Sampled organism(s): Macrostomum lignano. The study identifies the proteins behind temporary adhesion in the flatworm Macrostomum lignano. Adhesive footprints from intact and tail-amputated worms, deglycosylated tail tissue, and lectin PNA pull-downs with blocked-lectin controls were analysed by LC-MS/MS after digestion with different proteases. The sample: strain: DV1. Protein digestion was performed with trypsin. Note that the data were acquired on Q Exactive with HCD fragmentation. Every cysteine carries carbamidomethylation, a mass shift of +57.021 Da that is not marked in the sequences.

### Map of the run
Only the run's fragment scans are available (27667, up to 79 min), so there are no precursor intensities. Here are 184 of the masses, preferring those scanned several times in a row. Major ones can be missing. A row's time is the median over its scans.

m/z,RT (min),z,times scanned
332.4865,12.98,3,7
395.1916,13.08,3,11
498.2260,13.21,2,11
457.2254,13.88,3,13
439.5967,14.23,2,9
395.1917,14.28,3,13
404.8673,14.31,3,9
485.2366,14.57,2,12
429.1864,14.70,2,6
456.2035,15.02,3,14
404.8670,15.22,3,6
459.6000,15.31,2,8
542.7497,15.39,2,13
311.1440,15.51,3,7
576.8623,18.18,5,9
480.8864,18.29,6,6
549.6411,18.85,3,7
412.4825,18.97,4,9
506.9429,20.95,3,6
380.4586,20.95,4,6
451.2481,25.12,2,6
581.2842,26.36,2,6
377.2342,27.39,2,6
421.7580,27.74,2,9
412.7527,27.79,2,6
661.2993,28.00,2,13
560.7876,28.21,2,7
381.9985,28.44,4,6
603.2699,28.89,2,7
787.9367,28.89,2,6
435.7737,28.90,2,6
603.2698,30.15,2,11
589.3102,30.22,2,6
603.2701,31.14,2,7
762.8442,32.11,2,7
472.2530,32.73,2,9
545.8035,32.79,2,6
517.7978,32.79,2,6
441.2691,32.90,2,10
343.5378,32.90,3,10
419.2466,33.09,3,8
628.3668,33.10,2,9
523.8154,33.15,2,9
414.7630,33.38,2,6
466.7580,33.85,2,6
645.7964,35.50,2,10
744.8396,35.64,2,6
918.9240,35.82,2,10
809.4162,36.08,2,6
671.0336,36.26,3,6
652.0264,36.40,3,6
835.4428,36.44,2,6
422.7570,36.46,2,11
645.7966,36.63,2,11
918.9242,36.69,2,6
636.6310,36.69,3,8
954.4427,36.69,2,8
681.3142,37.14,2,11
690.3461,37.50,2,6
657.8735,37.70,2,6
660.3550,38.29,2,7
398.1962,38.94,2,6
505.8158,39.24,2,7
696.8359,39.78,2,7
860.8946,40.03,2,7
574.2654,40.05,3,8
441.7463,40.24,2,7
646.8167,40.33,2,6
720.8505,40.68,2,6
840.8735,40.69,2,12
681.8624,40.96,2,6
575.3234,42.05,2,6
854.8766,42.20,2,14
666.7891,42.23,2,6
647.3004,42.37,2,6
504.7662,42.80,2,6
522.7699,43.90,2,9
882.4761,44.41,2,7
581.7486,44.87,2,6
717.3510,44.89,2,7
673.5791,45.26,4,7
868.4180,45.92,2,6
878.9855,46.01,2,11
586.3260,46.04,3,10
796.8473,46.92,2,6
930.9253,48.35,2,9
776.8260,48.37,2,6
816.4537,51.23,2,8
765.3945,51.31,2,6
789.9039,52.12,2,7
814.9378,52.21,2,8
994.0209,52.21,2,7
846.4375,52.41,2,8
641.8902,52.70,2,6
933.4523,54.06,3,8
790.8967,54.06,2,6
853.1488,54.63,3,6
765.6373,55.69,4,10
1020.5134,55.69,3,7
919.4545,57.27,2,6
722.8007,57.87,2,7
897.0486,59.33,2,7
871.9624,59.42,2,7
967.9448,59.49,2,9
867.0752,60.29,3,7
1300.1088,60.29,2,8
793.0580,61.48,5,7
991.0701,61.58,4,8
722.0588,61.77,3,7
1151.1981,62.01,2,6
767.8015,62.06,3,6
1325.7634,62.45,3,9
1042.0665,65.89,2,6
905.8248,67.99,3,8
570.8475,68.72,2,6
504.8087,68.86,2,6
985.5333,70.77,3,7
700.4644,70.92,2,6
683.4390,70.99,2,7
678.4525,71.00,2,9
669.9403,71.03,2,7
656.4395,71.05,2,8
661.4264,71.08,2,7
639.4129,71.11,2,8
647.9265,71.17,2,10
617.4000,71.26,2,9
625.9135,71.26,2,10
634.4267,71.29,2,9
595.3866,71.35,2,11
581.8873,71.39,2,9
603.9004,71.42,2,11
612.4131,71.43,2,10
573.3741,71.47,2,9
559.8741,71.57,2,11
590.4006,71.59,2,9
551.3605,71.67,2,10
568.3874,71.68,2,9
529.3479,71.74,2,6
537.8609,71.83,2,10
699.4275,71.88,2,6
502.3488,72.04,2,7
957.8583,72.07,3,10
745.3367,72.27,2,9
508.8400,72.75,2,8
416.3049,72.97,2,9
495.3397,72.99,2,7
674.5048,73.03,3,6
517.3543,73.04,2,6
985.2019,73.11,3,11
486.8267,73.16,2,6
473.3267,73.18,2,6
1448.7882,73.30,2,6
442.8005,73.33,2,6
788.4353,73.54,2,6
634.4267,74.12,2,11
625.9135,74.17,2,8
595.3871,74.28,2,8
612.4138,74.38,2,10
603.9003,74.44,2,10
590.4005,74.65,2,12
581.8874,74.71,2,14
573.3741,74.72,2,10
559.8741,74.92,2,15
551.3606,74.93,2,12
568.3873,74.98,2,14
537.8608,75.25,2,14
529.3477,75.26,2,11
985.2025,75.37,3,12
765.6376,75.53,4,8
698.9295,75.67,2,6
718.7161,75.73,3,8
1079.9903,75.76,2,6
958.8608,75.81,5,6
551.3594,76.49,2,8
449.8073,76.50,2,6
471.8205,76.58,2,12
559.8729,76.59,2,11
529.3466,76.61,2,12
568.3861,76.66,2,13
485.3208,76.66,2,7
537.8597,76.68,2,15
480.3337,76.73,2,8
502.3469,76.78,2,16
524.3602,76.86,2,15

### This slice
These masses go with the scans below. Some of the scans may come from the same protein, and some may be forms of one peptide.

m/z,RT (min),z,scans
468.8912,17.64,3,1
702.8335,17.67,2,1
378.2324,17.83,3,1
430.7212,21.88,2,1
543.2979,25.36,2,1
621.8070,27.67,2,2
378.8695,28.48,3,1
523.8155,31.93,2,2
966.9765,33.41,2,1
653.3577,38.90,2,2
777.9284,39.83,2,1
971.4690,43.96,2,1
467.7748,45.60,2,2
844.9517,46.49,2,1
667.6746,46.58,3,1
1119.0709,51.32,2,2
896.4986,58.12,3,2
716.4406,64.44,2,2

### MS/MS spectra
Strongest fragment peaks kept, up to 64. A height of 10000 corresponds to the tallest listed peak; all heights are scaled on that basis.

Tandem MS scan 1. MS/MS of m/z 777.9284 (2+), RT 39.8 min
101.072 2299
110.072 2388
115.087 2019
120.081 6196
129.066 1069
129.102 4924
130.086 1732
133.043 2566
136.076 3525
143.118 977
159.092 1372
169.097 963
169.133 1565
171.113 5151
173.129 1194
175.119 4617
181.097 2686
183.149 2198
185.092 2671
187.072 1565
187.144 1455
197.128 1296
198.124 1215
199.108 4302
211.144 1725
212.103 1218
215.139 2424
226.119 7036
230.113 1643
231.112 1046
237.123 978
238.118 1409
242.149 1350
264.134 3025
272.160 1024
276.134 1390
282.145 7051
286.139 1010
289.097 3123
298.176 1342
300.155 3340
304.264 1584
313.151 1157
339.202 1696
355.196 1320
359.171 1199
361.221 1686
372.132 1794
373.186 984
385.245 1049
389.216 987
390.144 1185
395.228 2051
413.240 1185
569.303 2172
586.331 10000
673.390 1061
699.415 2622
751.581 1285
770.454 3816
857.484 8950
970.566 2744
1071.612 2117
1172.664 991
Possible identities:
- ADVPTTLSALPQSVR: 99%
Assignments: y5 (586.33) | y8 (857.48) | internal-PTT-H2O (282.15) | y1 (175.12) | y7 (770.45) | internal-PTT (300.16) | y9 (970.57) | y6 (699.42) | immonium Q (101.07) | y5-NH3 (569.30) | y10 (1071.61) | internal-LPQ (339.20) | y3 (361.22) | b2 (187.07) | internal-VPT (298.18) | internal-PTTL (413.24) | internal-PQS (313.15) | internal-LSAL (385.25) | internal-LSA (272.16) | b3 (286.14) | y11 (1172.66)

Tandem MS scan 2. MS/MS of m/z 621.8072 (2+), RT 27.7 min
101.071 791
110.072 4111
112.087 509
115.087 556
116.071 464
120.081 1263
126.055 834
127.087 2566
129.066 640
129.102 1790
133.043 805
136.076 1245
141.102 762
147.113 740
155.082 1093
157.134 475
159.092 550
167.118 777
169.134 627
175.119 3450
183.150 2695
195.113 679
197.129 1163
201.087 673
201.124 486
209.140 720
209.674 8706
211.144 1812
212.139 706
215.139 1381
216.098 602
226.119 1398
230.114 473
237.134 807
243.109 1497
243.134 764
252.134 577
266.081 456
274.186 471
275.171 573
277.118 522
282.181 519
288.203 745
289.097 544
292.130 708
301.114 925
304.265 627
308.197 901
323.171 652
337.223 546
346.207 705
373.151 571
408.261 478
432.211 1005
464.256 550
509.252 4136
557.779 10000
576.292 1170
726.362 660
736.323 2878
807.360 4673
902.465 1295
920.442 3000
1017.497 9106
Possible identities:
- AGPPLACCQIR: 99%
Assignments: y9²⁺ (557.78) | y8 (1017.50) | y6 (807.36) | y8²⁺ (509.25) | y1 (175.12) | y7 (920.44) | y5 (736.32) | internal-PL-CO (183.15) | internal-GP-CO (127.09) | internal-PL (211.14) | b3 (226.12) | y4 (576.29) | internal-GP (155.08) | internal-PPL (308.20) | immonium C(cam) (133.04) | a2 (101.07) | internal-PP-CO (167.12) | y2 (288.20) | internal-PP (195.11) | b4 (323.17) | b2 (129.07) | internal-GPP (252.13) | internal-CQ (289.10) | internal-PLA (282.18) | immonium R-NH3 (112.09)

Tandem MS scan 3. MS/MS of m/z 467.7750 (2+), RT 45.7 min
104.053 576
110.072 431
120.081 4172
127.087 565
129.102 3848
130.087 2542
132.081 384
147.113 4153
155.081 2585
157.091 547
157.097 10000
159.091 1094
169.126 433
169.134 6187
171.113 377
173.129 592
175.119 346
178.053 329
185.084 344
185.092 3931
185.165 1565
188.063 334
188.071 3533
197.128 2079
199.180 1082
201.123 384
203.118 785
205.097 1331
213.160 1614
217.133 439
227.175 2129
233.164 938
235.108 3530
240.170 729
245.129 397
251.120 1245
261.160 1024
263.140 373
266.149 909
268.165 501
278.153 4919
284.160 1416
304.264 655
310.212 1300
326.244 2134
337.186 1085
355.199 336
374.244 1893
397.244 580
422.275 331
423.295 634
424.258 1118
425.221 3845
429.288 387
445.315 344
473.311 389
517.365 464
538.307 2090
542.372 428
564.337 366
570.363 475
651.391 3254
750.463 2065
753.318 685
Possible identities:
- SPVLLFMK: 99%
Assignments: a2 (157.10) | internal-PV-CO (169.13) | y2 (278.15) | immonium F (120.08) | y1 (147.11) | b2 (185.09) | y1-H2O (129.10) | y3 (425.22) | y5 (651.39) | y1-NH3 (130.09) | internal-VLL (326.24) | internal-LL (227.18) | y4 (538.31) | internal-PV (197.13) | y6 (750.46) | internal-LLF (374.24) | internal-VL (213.16) | internal-VL-CO (185.17) | b3 (284.16) | internal-PVL (310.21) | y7²⁺ (424.26) | internal-LL-CO (199.18) | internal-LF (261.16) | internal-LF-CO (233.16) | b3-H2O (266.15) | internal-PVLL (423.30) | b4 (397.24) | immonium M (104.05) | internal-PVLLF (570.36) | internal-VLLF (473.31)

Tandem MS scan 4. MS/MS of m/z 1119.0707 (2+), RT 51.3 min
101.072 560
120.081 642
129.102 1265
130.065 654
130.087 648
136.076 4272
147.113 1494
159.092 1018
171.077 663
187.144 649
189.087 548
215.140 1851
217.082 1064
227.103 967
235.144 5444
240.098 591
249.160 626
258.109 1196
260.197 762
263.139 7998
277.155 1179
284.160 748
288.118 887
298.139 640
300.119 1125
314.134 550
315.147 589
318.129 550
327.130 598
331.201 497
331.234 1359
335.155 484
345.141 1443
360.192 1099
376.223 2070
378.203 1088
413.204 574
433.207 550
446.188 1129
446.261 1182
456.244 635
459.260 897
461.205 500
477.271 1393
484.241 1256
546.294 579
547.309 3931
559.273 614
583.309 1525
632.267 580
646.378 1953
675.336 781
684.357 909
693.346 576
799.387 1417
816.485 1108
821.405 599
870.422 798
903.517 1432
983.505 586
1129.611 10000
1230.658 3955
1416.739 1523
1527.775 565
Possible identities:
- VYLTSEQWTPESGLVTDALK: 99%
Assignments: y11 (1129.61) | b2 (263.14) | a2 (235.14) | immonium Y (136.08) | y12 (1230.66) | y5 (547.31) | b3 (376.22) | y6 (646.38) | internal-LT (215.14) | internal-PESGLV (583.31) | y13 (1416.74) | y1 (147.11) | internal-SEQ (345.14) | y9 (903.52) | b4 (477.27) | y3 (331.23) | y1-H2O (129.10) | internal-PESGL (484.24) | internal-EQ (258.11) | y4 (446.26) | internal-YL (277.16) | internal-TSEQ (446.19) | internal-TSE-H2O (300.12) | y8 (816.49) | internal-YLT-H2O (360.19) | internal-YLT (378.20) | internal-SE (217.08) | immonium W (159.09) | internal-PE (227.10) | b4-H2O (459.26) | internal-TDA (288.12) | b6-H2O (675.34) | y2 (260.20) | internal-TS-H2O (171.08) | internal-LT-CO (187.14) | y1-NH3 (130.09) | internal-YL-CO (249.16) | b7 (821.41) | internal-SEQ-H2O (327.13) | internal-EQ-H2O (240.10) | internal-QW (315.15) | b5-H2O (546.29) | b6 (693.35) | y14-NH3 (1527.78) | immonium Q (101.07) | internal-TSE (318.13) | internal-PES (314.13) | internal-TS (189.09)

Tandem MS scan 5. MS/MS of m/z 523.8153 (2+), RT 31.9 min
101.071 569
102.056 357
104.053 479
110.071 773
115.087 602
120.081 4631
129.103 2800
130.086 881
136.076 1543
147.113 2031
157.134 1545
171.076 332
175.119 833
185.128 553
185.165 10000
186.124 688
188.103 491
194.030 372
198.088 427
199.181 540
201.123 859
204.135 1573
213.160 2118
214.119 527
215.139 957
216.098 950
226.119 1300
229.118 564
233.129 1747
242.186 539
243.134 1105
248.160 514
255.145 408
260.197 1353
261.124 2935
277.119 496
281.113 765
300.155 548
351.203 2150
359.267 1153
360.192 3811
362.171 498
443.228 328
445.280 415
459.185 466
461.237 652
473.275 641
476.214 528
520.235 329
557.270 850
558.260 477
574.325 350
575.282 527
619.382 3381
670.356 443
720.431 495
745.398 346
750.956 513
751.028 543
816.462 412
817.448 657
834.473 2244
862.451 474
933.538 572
Possible identities:
- IVNTPYVLK: 99%
Assignments: a2 (185.17) | internal-PYV (360.19) | y5 (619.38) | y1-H2O (129.10) | y7 (834.47) | b2 (213.16) | y1 (147.11) | immonium Y (136.08) | y2 (260.20) | y3 (359.27) | y1-NH3 (130.09) | y7-NH3 (817.45) | internal-TPYV (461.24) | internal-PYVL (473.28) | y8 (933.54) | y2-H2O (242.19) | internal-NTPY (476.21) | internal-TPY (362.17) | y6 (720.43) | b6-H2O (670.36) | y7-H2O (816.46)

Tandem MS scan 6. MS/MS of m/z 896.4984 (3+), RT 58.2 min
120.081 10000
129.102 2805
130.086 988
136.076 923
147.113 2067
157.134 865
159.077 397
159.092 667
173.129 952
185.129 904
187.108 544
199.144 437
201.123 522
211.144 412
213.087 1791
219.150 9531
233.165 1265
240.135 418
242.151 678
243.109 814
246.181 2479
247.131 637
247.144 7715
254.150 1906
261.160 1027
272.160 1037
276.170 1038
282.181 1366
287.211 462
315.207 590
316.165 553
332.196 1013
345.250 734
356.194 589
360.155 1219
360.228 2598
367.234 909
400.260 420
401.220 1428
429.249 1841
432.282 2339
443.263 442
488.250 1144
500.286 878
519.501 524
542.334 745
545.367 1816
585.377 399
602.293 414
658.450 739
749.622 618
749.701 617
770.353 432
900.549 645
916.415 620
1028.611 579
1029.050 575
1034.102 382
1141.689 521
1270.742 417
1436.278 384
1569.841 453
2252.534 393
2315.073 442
Possible identities:
- VFLASLPDFKNNAELQNQILSVVK: 99%
Assignments: immonium F (120.08) | a2 (219.15) | b2 (247.14) | y1-H2O (129.10) | b3 (360.23) | y2 (246.18) | y4 (432.28) | y1 (147.11) | internal-LAS-H2O (254.15) | y5 (545.37) | internal-PD (213.09) | internal-FL-CO (233.17) | internal-PDF (360.16) | internal-PDFK (488.25) | internal-FK (276.17) | internal-LAS (272.16) | internal-FL (261.16) | internal-FLA (332.20) | y1-NH3 (130.09) | y3²⁺ (173.13) | internal-LA (185.13) | b5-H2O (500.29) | internal-LA-CO (157.13) | internal-QN (243.11) | y6 (658.45) | y3 (345.25) | internal-LQ (242.15) | y8 (900.55) | internal-LQN (356.19) | y9 (1028.61) | y18²⁺ (1029.05) | internal-SV (187.11) | internal-SL (201.12) | y10 (1141.69) | internal-VV (199.14) | y11 (1270.74) | internal-PDFKN (602.29) | internal-LP (211.14) | internal-AS (159.08)

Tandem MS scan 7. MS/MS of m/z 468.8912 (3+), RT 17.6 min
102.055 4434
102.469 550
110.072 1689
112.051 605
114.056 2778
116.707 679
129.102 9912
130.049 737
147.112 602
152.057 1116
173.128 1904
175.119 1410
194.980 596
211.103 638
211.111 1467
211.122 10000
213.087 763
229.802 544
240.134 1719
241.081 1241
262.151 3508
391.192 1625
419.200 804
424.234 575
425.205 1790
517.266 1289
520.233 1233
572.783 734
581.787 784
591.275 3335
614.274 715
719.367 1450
Possible identities:
- (ac)-AEEGEKKAEESR: 99%
Assignments: immonium E (102.06) | y2 (262.15) | y5 (591.28) | b1 (114.06) | y3 (391.19) | y6 (719.37) | y1 (175.12) | y9²⁺ (517.27) | y4 (520.23) | y10²⁺ (581.79) | y10-H2O²⁺ (572.78) | y7²⁺ (424.23)

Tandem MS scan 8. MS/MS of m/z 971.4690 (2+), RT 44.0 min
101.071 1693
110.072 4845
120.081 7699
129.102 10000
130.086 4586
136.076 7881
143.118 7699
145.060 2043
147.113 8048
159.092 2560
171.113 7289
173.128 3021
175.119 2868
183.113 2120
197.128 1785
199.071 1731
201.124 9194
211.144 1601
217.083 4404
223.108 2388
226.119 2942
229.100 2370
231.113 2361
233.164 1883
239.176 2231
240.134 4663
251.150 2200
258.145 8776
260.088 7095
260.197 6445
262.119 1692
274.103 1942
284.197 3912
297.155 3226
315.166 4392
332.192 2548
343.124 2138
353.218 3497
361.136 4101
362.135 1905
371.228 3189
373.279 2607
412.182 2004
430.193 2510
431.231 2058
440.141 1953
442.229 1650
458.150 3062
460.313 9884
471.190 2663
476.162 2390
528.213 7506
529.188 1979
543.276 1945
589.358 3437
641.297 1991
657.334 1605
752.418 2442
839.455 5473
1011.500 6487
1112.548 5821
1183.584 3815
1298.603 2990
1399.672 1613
Possible identities:
- LGISGDTDATGDSYESLLK: 99%
Assignments: y1-H2O (129.10) | y4 (460.31) | internal-IS (201.12) | internal-GIS (258.15) | y1 (147.11) | immonium Y (136.08) | a2 (143.12) | b2 (171.11) | internal-SGD (260.09) | y9 (1011.50) | y2 (260.20) | y10 (1112.55) | y7 (839.46) | internal-GIS-H2O (240.13) | y1-NH3 (130.09) | internal-DT (217.08) | internal-GISG (315.17) | internal-SGDT (361.14) | b3 (284.20) | y11 (1183.58) | b4-H2O (353.22) | y5 (589.36) | b4 (371.23) | internal-IS-CO (173.13) | y12 (1298.60) | y3 (373.28) | y6 (752.42) | internal-IS-H2O (183.11) | internal-SG (145.06) | y12-NH3²⁺ (641.30) | b6 (543.28) | internal-GDT (274.10) | internal-DT-H2O (199.07) | y13 (1399.67)

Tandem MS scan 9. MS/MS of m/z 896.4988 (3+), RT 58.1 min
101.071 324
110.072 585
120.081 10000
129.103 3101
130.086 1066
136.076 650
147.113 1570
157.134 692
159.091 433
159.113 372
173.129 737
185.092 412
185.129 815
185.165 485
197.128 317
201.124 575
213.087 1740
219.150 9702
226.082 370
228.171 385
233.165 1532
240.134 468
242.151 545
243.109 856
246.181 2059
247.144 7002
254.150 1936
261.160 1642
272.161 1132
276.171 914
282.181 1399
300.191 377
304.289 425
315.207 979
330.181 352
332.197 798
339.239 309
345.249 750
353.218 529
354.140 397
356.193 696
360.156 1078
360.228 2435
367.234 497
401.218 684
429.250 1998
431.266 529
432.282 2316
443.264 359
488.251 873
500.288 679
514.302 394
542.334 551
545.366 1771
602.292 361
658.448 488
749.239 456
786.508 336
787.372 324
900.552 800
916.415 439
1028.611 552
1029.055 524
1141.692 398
Same precursor as scan 6 and at about the same time. Recurring here: scan 6's y3²⁺, y4, y5, y6, y8, y9, y10 and y18²⁺.
Possible identities:
- VFLASLPDFKNNAELQNQILSVVK: 99%
Assignments: immonium F (120.08) | a2 (219.15) | b2 (247.14) | y1-H2O (129.10) | b3 (360.23) | y4 (432.28) | y2 (246.18) | internal-LAS-H2O (254.15) | y5 (545.37) | internal-PD (213.09) | internal-FL (261.16) | y1 (147.11) | internal-FL-CO (233.17) | internal-LSV-H2O (282.18) | internal-LAS (272.16) | internal-PDF (360.16) | y1-NH3 (130.09) | internal-FK (276.17) | internal-PDFK (488.25) | internal-QN (243.11) | internal-LA (185.13) | y8 (900.55) | internal-FLA (332.20) | y3 (345.25) | y3²⁺ (173.13) | internal-LQN (356.19) | internal-LA-CO (157.13) | b5-H2O (500.29) | internal-SL (201.12) | y9 (1028.61) | internal-LQ (242.15) | b4 (431.27) | y18²⁺ (1029.06) | y6 (658.45) | internal-PD-CO (185.09) | y10 (1141.69) | y2-H2O (228.17) | internal-LSV (300.19) | internal-PDFKN (602.29) | y7 (786.51) | immonium Q (101.07)

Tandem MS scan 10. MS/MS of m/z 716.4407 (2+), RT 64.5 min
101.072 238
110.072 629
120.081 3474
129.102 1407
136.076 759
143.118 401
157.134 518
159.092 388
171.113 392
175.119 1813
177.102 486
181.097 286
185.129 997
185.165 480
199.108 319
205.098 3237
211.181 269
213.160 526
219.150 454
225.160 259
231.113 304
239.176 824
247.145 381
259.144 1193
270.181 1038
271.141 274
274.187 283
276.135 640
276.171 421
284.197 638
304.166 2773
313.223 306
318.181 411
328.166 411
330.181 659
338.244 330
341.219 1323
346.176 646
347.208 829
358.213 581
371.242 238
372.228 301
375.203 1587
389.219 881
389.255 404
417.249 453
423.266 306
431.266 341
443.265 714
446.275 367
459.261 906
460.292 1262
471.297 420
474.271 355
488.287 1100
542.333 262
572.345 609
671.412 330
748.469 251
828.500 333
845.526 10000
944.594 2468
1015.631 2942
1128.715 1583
Possible identities:
- FGVLAVPTFLLVR: 99%
Assignments: y7 (845.53) | immonium F (120.08) | b2 (205.10) | y9 (1015.63) | b3 (304.17) | y8 (944.59) | y1 (175.12) | y10 (1128.72) | internal-GVLA (341.22) | a5 (460.29) | b5 (488.29) | internal-GVL (270.18) | internal-LA (185.13) | internal-PTFL (459.26) | internal-PTF (346.18) | internal-VLA (284.20) | internal-PTFLL (572.35) | internal-VL (213.16) | internal-LA-CO (157.13) | a2 (177.10) | internal-VL-CO (185.17) | b4 (417.25) | a3 (276.17) | internal-PTF-H2O (328.17) | a4 (389.26) | internal-AV-CO (143.12) | internal-AV (171.11) | y7-NH3 (828.50) | internal-PTFLLV (671.41) | internal-PT (199.11) | y7²⁺ (423.27) | internal-PT-H2O (181.10) | y2 (274.19) | y6 (748.47)

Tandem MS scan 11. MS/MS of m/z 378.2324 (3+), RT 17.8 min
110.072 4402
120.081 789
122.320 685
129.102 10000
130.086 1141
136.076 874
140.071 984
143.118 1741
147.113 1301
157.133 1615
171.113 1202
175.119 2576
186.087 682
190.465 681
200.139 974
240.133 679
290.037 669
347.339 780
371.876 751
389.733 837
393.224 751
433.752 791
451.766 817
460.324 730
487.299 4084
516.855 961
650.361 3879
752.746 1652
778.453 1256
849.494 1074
Possible identities:
- IAVAKYPSKR: 95%
Assignments: y4 (487.30) | y5 (650.36) | y1 (175.12) | a2 (157.13) | y6 (778.45) | y7 (849.49) | immonium Y (136.08) | y6²⁺ (389.73)

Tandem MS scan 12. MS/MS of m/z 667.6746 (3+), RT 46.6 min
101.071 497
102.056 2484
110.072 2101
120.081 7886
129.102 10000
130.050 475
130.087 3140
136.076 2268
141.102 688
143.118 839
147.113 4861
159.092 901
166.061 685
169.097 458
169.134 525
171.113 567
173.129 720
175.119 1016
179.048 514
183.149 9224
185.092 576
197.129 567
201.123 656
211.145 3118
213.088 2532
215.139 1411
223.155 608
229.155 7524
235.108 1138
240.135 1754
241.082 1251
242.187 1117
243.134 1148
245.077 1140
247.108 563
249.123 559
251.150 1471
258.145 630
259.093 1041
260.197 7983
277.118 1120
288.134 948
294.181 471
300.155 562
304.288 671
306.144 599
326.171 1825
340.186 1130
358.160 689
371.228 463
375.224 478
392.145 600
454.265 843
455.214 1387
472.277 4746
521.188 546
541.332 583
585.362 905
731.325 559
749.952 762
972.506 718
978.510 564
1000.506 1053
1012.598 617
Possible identities:
- PLEDFEEEGLEKIPDLK: 99%
Assignments: y1-H2O (129.10) | a2 (183.15) | y2 (260.20) | immonium F (120.08) | y1 (147.11) | y4 (472.28) | y1-NH3 (130.09) | b2 (211.15) | internal-PD (213.09) | immonium E (102.06) | internal-IPD (326.17) | internal-EK-H2O (240.14) | internal-LE-CO (215.14) | b4 (455.21) | internal-EE-H2O (241.08) | internal-LE (243.13) | internal-ED (245.08) | b3 (340.19) | internal-FE (277.12) | y2-H2O (242.19) | internal-EE (259.09) | y5 (585.36) | y4-H2O (454.27) | internal-GL-CO (143.12) | internal-LED (358.16) | internal-EK (258.15) | y9 (1012.60) | internal-EDF (392.15) | internal-PD-CO (185.09) | internal-GL (171.11) | internal-EGL (300.16) | internal-FE-CO (249.12) | b6 (731.33) | internal-EDFE (521.19) | y3 (375.22) | internal-LEK (371.23)

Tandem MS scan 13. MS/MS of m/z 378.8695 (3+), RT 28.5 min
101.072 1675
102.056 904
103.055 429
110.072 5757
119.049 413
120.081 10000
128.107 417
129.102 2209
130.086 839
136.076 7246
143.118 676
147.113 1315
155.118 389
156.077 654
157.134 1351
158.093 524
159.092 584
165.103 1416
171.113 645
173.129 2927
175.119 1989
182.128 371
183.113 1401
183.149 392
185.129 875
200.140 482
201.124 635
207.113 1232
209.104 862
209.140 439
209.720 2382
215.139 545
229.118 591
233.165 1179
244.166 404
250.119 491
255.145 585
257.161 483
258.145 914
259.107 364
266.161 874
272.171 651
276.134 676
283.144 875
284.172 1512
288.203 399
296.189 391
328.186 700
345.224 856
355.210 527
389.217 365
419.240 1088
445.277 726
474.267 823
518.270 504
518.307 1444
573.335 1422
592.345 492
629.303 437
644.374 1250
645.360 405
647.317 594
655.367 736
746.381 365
Possible identities:
- LFQVEYAHK: 95%
Assignments: immonium F (120.08) | immonium Y (136.08) | immonium H (110.07) | y1-H2O (129.10) | immonium Q (101.07) | y2 (284.17) | y1 (147.11) | a2 (233.17) | immonium E (102.06) | y2-H2O (266.16) | internal-AH (209.10) | y1-NH3 (130.09) | internal-FQ (276.13) | internal-VE-CO (201.12) | y5 (647.32) | internal-VE (229.12) | y3 (355.21) | y4 (518.27) | y5-H2O (629.30) | b3 (389.22) | y6 (746.38)

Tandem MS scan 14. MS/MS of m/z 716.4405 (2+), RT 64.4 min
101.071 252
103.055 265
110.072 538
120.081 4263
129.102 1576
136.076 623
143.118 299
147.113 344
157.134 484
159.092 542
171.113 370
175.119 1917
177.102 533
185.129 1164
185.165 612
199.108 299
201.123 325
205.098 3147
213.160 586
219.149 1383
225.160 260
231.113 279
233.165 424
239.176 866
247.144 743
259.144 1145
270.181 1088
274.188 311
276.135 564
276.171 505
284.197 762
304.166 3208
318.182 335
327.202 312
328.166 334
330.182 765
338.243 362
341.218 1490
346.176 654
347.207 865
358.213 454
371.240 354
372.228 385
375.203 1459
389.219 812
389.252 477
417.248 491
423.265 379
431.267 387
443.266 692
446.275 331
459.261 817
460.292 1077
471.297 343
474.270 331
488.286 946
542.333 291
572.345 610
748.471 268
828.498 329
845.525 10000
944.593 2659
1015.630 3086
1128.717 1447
Same precursor as scan 10 and at about the same time. Shared peaks include scan 10's y1, y2, y6, y7, y7²⁺, y8, y9 and y10.
Possible identities:
- FGVLAVPTFLLVR: 99%
Assignments: y7 (845.53) | immonium F (120.08) | b3 (304.17) | b2 (205.10) | y9 (1015.63) | y8 (944.59) | y1 (175.12) | internal-GVLA (341.22) | y10 (1128.72) | internal-LA (185.13) | internal-GVL (270.18) | a5 (460.29) | b5 (488.29) | internal-PTFL (459.26) | internal-VLA (284.20) | internal-PTF (346.18) | internal-VL-CO (185.17) | internal-PTFLL (572.35) | internal-VL (213.16) | a2 (177.10) | a3 (276.17) | b4 (417.25) | internal-LA-CO (157.13) | a4 (389.25) | y7²⁺ (423.27) | internal-AV (171.11) | internal-PTF-H2O (328.17) | y7-NH3 (828.50) | y2 (274.19) | internal-PT (199.11) | internal-AV-CO (143.12) | y6 (748.47)

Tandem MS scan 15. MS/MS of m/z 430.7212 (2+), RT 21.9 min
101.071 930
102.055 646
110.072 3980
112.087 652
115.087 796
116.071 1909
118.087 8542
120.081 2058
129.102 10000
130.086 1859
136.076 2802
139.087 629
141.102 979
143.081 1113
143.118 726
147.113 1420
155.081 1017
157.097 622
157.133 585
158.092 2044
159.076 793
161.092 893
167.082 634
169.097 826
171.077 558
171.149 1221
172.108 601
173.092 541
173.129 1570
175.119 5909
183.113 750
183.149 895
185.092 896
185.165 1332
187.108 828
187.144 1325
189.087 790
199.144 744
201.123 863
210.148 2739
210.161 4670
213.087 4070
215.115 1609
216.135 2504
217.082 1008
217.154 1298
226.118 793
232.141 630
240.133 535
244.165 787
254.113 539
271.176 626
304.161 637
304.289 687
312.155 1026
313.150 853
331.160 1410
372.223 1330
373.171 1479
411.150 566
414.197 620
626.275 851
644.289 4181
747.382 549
Possible identities: not identified

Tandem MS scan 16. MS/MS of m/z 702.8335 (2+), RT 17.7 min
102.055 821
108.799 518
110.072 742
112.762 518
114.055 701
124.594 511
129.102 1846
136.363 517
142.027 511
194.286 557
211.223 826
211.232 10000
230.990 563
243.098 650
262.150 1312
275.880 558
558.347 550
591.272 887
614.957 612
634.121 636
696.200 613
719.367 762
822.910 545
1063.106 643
Same neutral mass as scan 7, at another charge and at about the same time. Recurring here: scan 7's b1, y2, y5 and y6.
Possible identities:
- (ac)-AEEGEKKAEESR: 90%
Assignments: y2 (262.15) | y5 (591.27) | immonium E (102.06) | y6 (719.37) | b1 (114.06) | b2 (243.10)

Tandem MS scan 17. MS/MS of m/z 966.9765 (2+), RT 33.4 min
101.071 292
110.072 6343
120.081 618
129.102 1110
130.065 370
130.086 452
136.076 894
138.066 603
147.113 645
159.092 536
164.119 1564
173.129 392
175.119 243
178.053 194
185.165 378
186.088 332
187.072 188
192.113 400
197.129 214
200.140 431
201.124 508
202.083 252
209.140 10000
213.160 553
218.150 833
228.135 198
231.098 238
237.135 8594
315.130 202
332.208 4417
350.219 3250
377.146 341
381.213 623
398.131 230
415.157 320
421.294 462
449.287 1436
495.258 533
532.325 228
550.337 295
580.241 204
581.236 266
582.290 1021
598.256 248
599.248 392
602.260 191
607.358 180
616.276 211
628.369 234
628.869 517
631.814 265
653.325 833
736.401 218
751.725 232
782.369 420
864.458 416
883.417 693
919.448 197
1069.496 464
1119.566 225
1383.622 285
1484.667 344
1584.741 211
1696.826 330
Possible identities:
- HVIVTGEQWTEASNYAK: 99%
Assignments: a2 (209.14) | b2 (237.14) | immonium H (110.07) | b3-H2O (332.21) | b3 (350.22) | b4 (449.29) | y1-H2O (129.10) | y5 (582.29) | immonium Y (136.08) | y6 (653.33) | y2 (218.15) | y8 (883.42) | y1 (147.11) | y3 (381.21) | internal-VI (213.16) | immonium W (159.09) | y4 (495.26) | y2-NH3 (201.12) | y9 (1069.50) | a4 (421.29) | y1-NH3 (130.09) | y2-H2O (200.14) | y7 (782.37) | b8 (864.46) | internal-VI-CO (185.17) | y13 (1484.67) | y15 (1696.83) | b5 (550.34) | immonium Q (101.07) | y12 (1383.62) | b11-H2O²⁺ (631.81) | internal-SN (202.08) | internal-TE (231.10) | b5-H2O (532.33) | b7 (736.40) | internal-GEQ (315.13) | internal-GE (187.07) | b6 (607.36)

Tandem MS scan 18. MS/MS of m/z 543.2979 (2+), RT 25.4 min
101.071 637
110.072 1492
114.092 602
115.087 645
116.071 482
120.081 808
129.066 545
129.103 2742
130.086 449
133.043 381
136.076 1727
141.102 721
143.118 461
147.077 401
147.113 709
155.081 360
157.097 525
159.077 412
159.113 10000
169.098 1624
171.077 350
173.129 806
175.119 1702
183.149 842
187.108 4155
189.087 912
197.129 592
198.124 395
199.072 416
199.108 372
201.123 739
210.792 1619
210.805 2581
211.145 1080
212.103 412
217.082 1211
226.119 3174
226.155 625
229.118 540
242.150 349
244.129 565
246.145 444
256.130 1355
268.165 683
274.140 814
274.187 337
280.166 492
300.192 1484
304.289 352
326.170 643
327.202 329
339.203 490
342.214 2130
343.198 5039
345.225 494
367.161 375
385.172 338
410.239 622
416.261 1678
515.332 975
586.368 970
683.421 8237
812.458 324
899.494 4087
Possible identities:
- SVSEPAVAAVR: 90%
Assignments: a2 (159.11) | y7 (683.42) | b2 (187.11) | y9 (899.49) | y7²⁺ (342.21) | y1 (175.12) | y4 (416.26) | b2-H2O (169.10) | b3-H2O (256.13) | internal-SE (217.08) | y5 (515.33) | y6 (586.37) | internal-SE-CO (189.09) | b3 (274.14) | internal-PAV (268.17) | internal-PAVAA (410.24) | y3 (345.23) | internal-PAVA (339.20) | a3 (246.15) | internal-SE-H2O (199.07) | internal-AVA (242.15) | b4-H2O (385.17) | y2 (274.19) | y8 (812.46)

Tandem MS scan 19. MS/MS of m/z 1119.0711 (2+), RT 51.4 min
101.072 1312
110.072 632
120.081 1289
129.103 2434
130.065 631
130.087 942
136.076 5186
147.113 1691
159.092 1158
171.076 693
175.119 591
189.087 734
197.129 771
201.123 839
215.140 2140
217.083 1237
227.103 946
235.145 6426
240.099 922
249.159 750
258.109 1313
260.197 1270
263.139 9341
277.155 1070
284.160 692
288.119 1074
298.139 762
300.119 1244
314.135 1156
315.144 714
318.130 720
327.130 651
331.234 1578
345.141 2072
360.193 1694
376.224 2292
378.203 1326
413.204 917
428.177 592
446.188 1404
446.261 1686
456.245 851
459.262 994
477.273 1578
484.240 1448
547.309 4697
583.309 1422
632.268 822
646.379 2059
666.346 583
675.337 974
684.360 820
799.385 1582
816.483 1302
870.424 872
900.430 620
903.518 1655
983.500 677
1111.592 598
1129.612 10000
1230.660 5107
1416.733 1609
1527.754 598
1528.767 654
Same precursor as scan 4 and at about the same time. Shared peaks include scan 4's y4, y5, y6, y8, y9, y11, y12 and y13.
Possible identities:
- VYLTSEQWTPESGLVTDALK: 99%
Assignments: y11 (1129.61) | b2 (263.14) | a2 (235.15) | immonium Y (136.08) | y12 (1230.66) | y5 (547.31) | y1-H2O (129.10) | b3 (376.22) | internal-LT (215.14) | internal-SEQ (345.14) | y6 (646.38) | internal-YLT-H2O (360.19) | y1 (147.11) | y4 (446.26) | y9 (903.52) | y13 (1416.73) | y3 (331.23) | b4 (477.27) | internal-PESGL (484.24) | internal-PESGLV (583.31) | internal-TSEQ (446.19) | internal-YLT (378.20) | internal-EQ (258.11) | immonium Q (101.07) | y8 (816.48) | y2 (260.20) | internal-TSE-H2O (300.12) | internal-SE (217.08) | immonium W (159.09) | internal-PES (314.14) | internal-TDA (288.12) | internal-YL (277.16) | b4-H2O (459.26) | b6-H2O (675.34) | internal-PE (227.10) | y1-NH3 (130.09) | internal-EQ-H2O (240.10) | internal-VT (201.12) | internal-LT-H2O (197.13) | internal-YL-CO (249.16) | internal-TS (189.09) | internal-TSE (318.13) | internal-QW (315.14) | internal-TS-H2O (171.08) | internal-SEQ-H2O (327.13) | y11-H2O (1111.59)

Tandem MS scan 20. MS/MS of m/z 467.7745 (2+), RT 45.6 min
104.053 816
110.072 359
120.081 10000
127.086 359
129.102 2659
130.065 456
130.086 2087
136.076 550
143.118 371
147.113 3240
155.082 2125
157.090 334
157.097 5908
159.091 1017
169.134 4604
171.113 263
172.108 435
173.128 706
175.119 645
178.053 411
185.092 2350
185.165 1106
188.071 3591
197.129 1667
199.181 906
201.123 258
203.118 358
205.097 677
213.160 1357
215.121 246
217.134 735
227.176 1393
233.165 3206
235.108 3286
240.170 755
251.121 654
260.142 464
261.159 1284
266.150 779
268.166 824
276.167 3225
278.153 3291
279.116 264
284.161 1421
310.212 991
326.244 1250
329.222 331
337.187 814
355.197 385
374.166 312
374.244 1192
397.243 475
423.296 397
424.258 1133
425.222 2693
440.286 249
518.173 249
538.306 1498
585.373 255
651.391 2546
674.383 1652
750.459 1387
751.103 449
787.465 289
Same precursor as scan 3 and at about the same time. The peaks in common include scan 3's b4, y1, y2, y3, y4, y5, y6 and y7²⁺.
Possible identities:
- SPVLLFMK: 99%
Assignments: immonium F (120.08) | a2 (157.10) | internal-PV-CO (169.13) | y2 (278.15) | y1 (147.11) | internal-LF-CO (233.17) | y3 (425.22) | y1-H2O (129.10) | y5 (651.39) | b2 (185.09) | y1-NH3 (130.09) | internal-PV (197.13) | y4 (538.31) | b3 (284.16) | internal-LL (227.18) | y6 (750.46) | internal-VL (213.16) | internal-LF (261.16) | internal-VLL (326.24) | internal-LLF (374.24) | y7²⁺ (424.26) | internal-VL-CO (185.17) | internal-PVL (310.21) | internal-LL-CO (199.18) | immonium M (104.05) | b3-H2O (266.15) | internal-FM-CO (251.12) | b4 (397.24) | y2-H2O (260.14) | internal-PVLL (423.30) | internal-FM (279.12)

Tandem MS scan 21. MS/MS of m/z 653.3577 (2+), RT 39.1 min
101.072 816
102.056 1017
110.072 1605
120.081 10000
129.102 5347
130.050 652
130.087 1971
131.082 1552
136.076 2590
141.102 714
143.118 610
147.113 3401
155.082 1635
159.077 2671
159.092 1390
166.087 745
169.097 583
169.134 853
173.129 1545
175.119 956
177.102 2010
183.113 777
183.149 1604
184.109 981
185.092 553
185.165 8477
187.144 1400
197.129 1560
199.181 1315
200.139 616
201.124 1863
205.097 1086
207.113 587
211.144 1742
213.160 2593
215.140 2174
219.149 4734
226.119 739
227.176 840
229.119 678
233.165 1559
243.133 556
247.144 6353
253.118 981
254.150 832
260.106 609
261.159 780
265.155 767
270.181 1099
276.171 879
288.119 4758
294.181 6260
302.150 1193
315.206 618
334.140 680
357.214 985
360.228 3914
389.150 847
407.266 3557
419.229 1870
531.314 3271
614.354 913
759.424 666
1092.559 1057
Possible identities:
- IVGFEVEPSSIK with an M+1 precursor: 55%
- something unlisted: 45%
Assignments: immonium F (120.08) | a2 (185.17) | y1-H2O (129.10) | y1 (147.11) | y5 (531.31) | b2 (213.16) | y1-NH3 (130.09) | b3 (270.18) | y10 (1092.56) | immonium E (102.06) | internal-GFE (334.14) | y7 (759.42)

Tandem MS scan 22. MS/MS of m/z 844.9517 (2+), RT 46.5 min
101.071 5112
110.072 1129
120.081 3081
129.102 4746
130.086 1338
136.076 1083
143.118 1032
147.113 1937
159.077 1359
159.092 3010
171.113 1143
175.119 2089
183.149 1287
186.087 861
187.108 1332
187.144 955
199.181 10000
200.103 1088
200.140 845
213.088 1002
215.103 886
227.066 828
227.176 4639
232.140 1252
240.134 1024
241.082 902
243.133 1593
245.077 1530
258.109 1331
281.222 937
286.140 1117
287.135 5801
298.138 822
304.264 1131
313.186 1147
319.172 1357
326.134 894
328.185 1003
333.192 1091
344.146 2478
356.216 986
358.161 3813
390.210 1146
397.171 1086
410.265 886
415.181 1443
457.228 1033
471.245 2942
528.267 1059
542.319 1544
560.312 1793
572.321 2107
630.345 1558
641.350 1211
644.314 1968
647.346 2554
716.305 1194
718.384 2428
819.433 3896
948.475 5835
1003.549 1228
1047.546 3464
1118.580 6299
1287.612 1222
Possible identities: unassigned
Some peaks fit a peptide that may have been co-isolated: LLEDVAVETASGLASGR (2+, m/z 844.45): y1 (175.12) | b2 (227.18) | y2 (232.14) | y3 (319.17) | b3 (356.22) | y4 (390.21) | b4 (471.25) | y6 (560.31) | b6 (641.35) | y7 (647.35) | y8 (718.38) | y9 (819.43) | y10 (948.48) | y11 (1047.55) | y12 (1118.58)

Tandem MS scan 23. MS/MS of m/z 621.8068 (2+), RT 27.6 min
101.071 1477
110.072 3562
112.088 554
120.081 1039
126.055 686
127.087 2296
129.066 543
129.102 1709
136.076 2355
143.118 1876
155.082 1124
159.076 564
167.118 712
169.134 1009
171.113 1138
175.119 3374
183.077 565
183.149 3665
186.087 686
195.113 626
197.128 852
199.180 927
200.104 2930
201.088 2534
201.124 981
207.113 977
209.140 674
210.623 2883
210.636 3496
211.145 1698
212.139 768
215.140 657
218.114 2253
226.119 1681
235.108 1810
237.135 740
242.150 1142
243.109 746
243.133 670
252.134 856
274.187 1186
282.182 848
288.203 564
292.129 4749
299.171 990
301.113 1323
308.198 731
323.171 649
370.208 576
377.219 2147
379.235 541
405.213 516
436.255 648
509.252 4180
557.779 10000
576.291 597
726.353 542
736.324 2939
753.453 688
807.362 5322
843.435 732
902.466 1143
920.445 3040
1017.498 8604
Same precursor as scan 2 and at about the same time. Recurring here: that scan's y2, y4, y5, y6, y7, y8, y8²⁺ and y9²⁺.
Possible identities:
- AGPPLACCQIR: 99%
Assignments: y9²⁺ (557.78) | y8 (1017.50) | y6 (807.36) | y8²⁺ (509.25) | y1 (175.12) | y7 (920.45) | y5 (736.32) | b3 (226.12) | a2 (101.07) | internal-GPP (252.13) | internal-PLA (282.18) | internal-PPL (308.20) | b4 (323.17) | b5 (436.26) | y4 (576.29) | y2 (288.20) | immonium R-NH3 (112.09) | b2 (129.07) | internal-PPLA (379.24)

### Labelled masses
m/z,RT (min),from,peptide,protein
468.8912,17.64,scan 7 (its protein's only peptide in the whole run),(ac)-AEEGEKKAEESR,Dynein light chain (A0A267F3Z6) (rests on one peptide)
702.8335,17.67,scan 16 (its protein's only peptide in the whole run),(ac)-AEEGEKKAEESR,Dynein light chain (A0A267F3Z6) (rests on one peptide)
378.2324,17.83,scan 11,IAVAKYPSKR,long-chain-fatty-acid--CoA ligase (A0A267GRF3)
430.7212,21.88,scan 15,unlabelled,-
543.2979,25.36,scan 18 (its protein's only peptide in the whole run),SVSEPAVAAVR,Alkylglycerone-phosphate synthase (A0A1I8FFS1) (rests on one peptide)
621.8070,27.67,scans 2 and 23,AGPPLACCQIR,long-chain-fatty-acid--CoA ligase (A0A267GRF3)
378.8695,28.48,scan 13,LFQVEYAHK,Transmembrane 9 superfamily member (A0A1I8GDI3)
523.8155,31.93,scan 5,IVNTPYVLK,Transmembrane 9 superfamily member (A0A1I8GDI3)
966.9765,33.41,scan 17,HVIVTGEQWTEASNYAK,Transmembrane 9 superfamily member (A0A1I8GDI3)
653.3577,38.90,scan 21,IVGFEVEPSSIK with an M+1 precursor (uncertain),"Transmembrane 9 superfamily member (A0A1I8GDI3), if the peptide is right"
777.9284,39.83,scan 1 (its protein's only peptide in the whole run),ADVPTTLSALPQSVR,phosphoenolpyruvate carboxykinase (GTP) (A0A267EY90) (rests on one peptide)
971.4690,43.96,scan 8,LGISGDTDATGDSYESLLK,long-chain-fatty-acid--CoA ligase (A0A267GRF3)
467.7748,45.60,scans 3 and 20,SPVLLFMK,Glutaredoxin domain-containing protein (A0A1I8G8I8)
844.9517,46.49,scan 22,unlabelled,-
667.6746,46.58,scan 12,PLEDFEEEGLEKIPDLK,Uncharacterized protein (A0A267GB91)
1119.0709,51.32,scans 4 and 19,VYLTSEQWTPESGLVTDALK,long-chain-fatty-acid--CoA ligase (A0A267GRF3)
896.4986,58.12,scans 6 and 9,VFLASLPDFKNNAELQNQILSVVK,Uncharacterized protein (A0A267GB91)
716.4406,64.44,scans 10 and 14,FGVLAVPTFLLVR,Glutaredoxin domain-containing protein (A0A1I8G8I8)

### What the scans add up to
- Scans 2, 4, 8, 11, 19 and 23: 4 peptides of long-chain-fatty-acid--CoA ligase (BOX15_Mlig030308g1, A0A267GRF3). These scans cover residues 78-87, 492-502, 634-652 and 681-700 of its 722 residues.
- Scans 3, 10, 14 and 20: 2 peptides of Glutaredoxin domain-containing protein (A0A1I8G8I8). These scans cover residues 77-89 and 152-159 of its 345 residues.
- Scans 5, 13 and 17: 3 peptides of Transmembrane 9 superfamily member (A0A1I8GDI3). These scans cover residues 43-51, 593-601 and 796-812 of its 824 residues. Scan 21 may belong here too.
- Scans 6, 9 and 12: 2 peptides of Uncharacterized protein (BOX15_Mlig012040g2, A0A267GB91). These scans cover residues 2-18 and 23-46 of its 389 residues.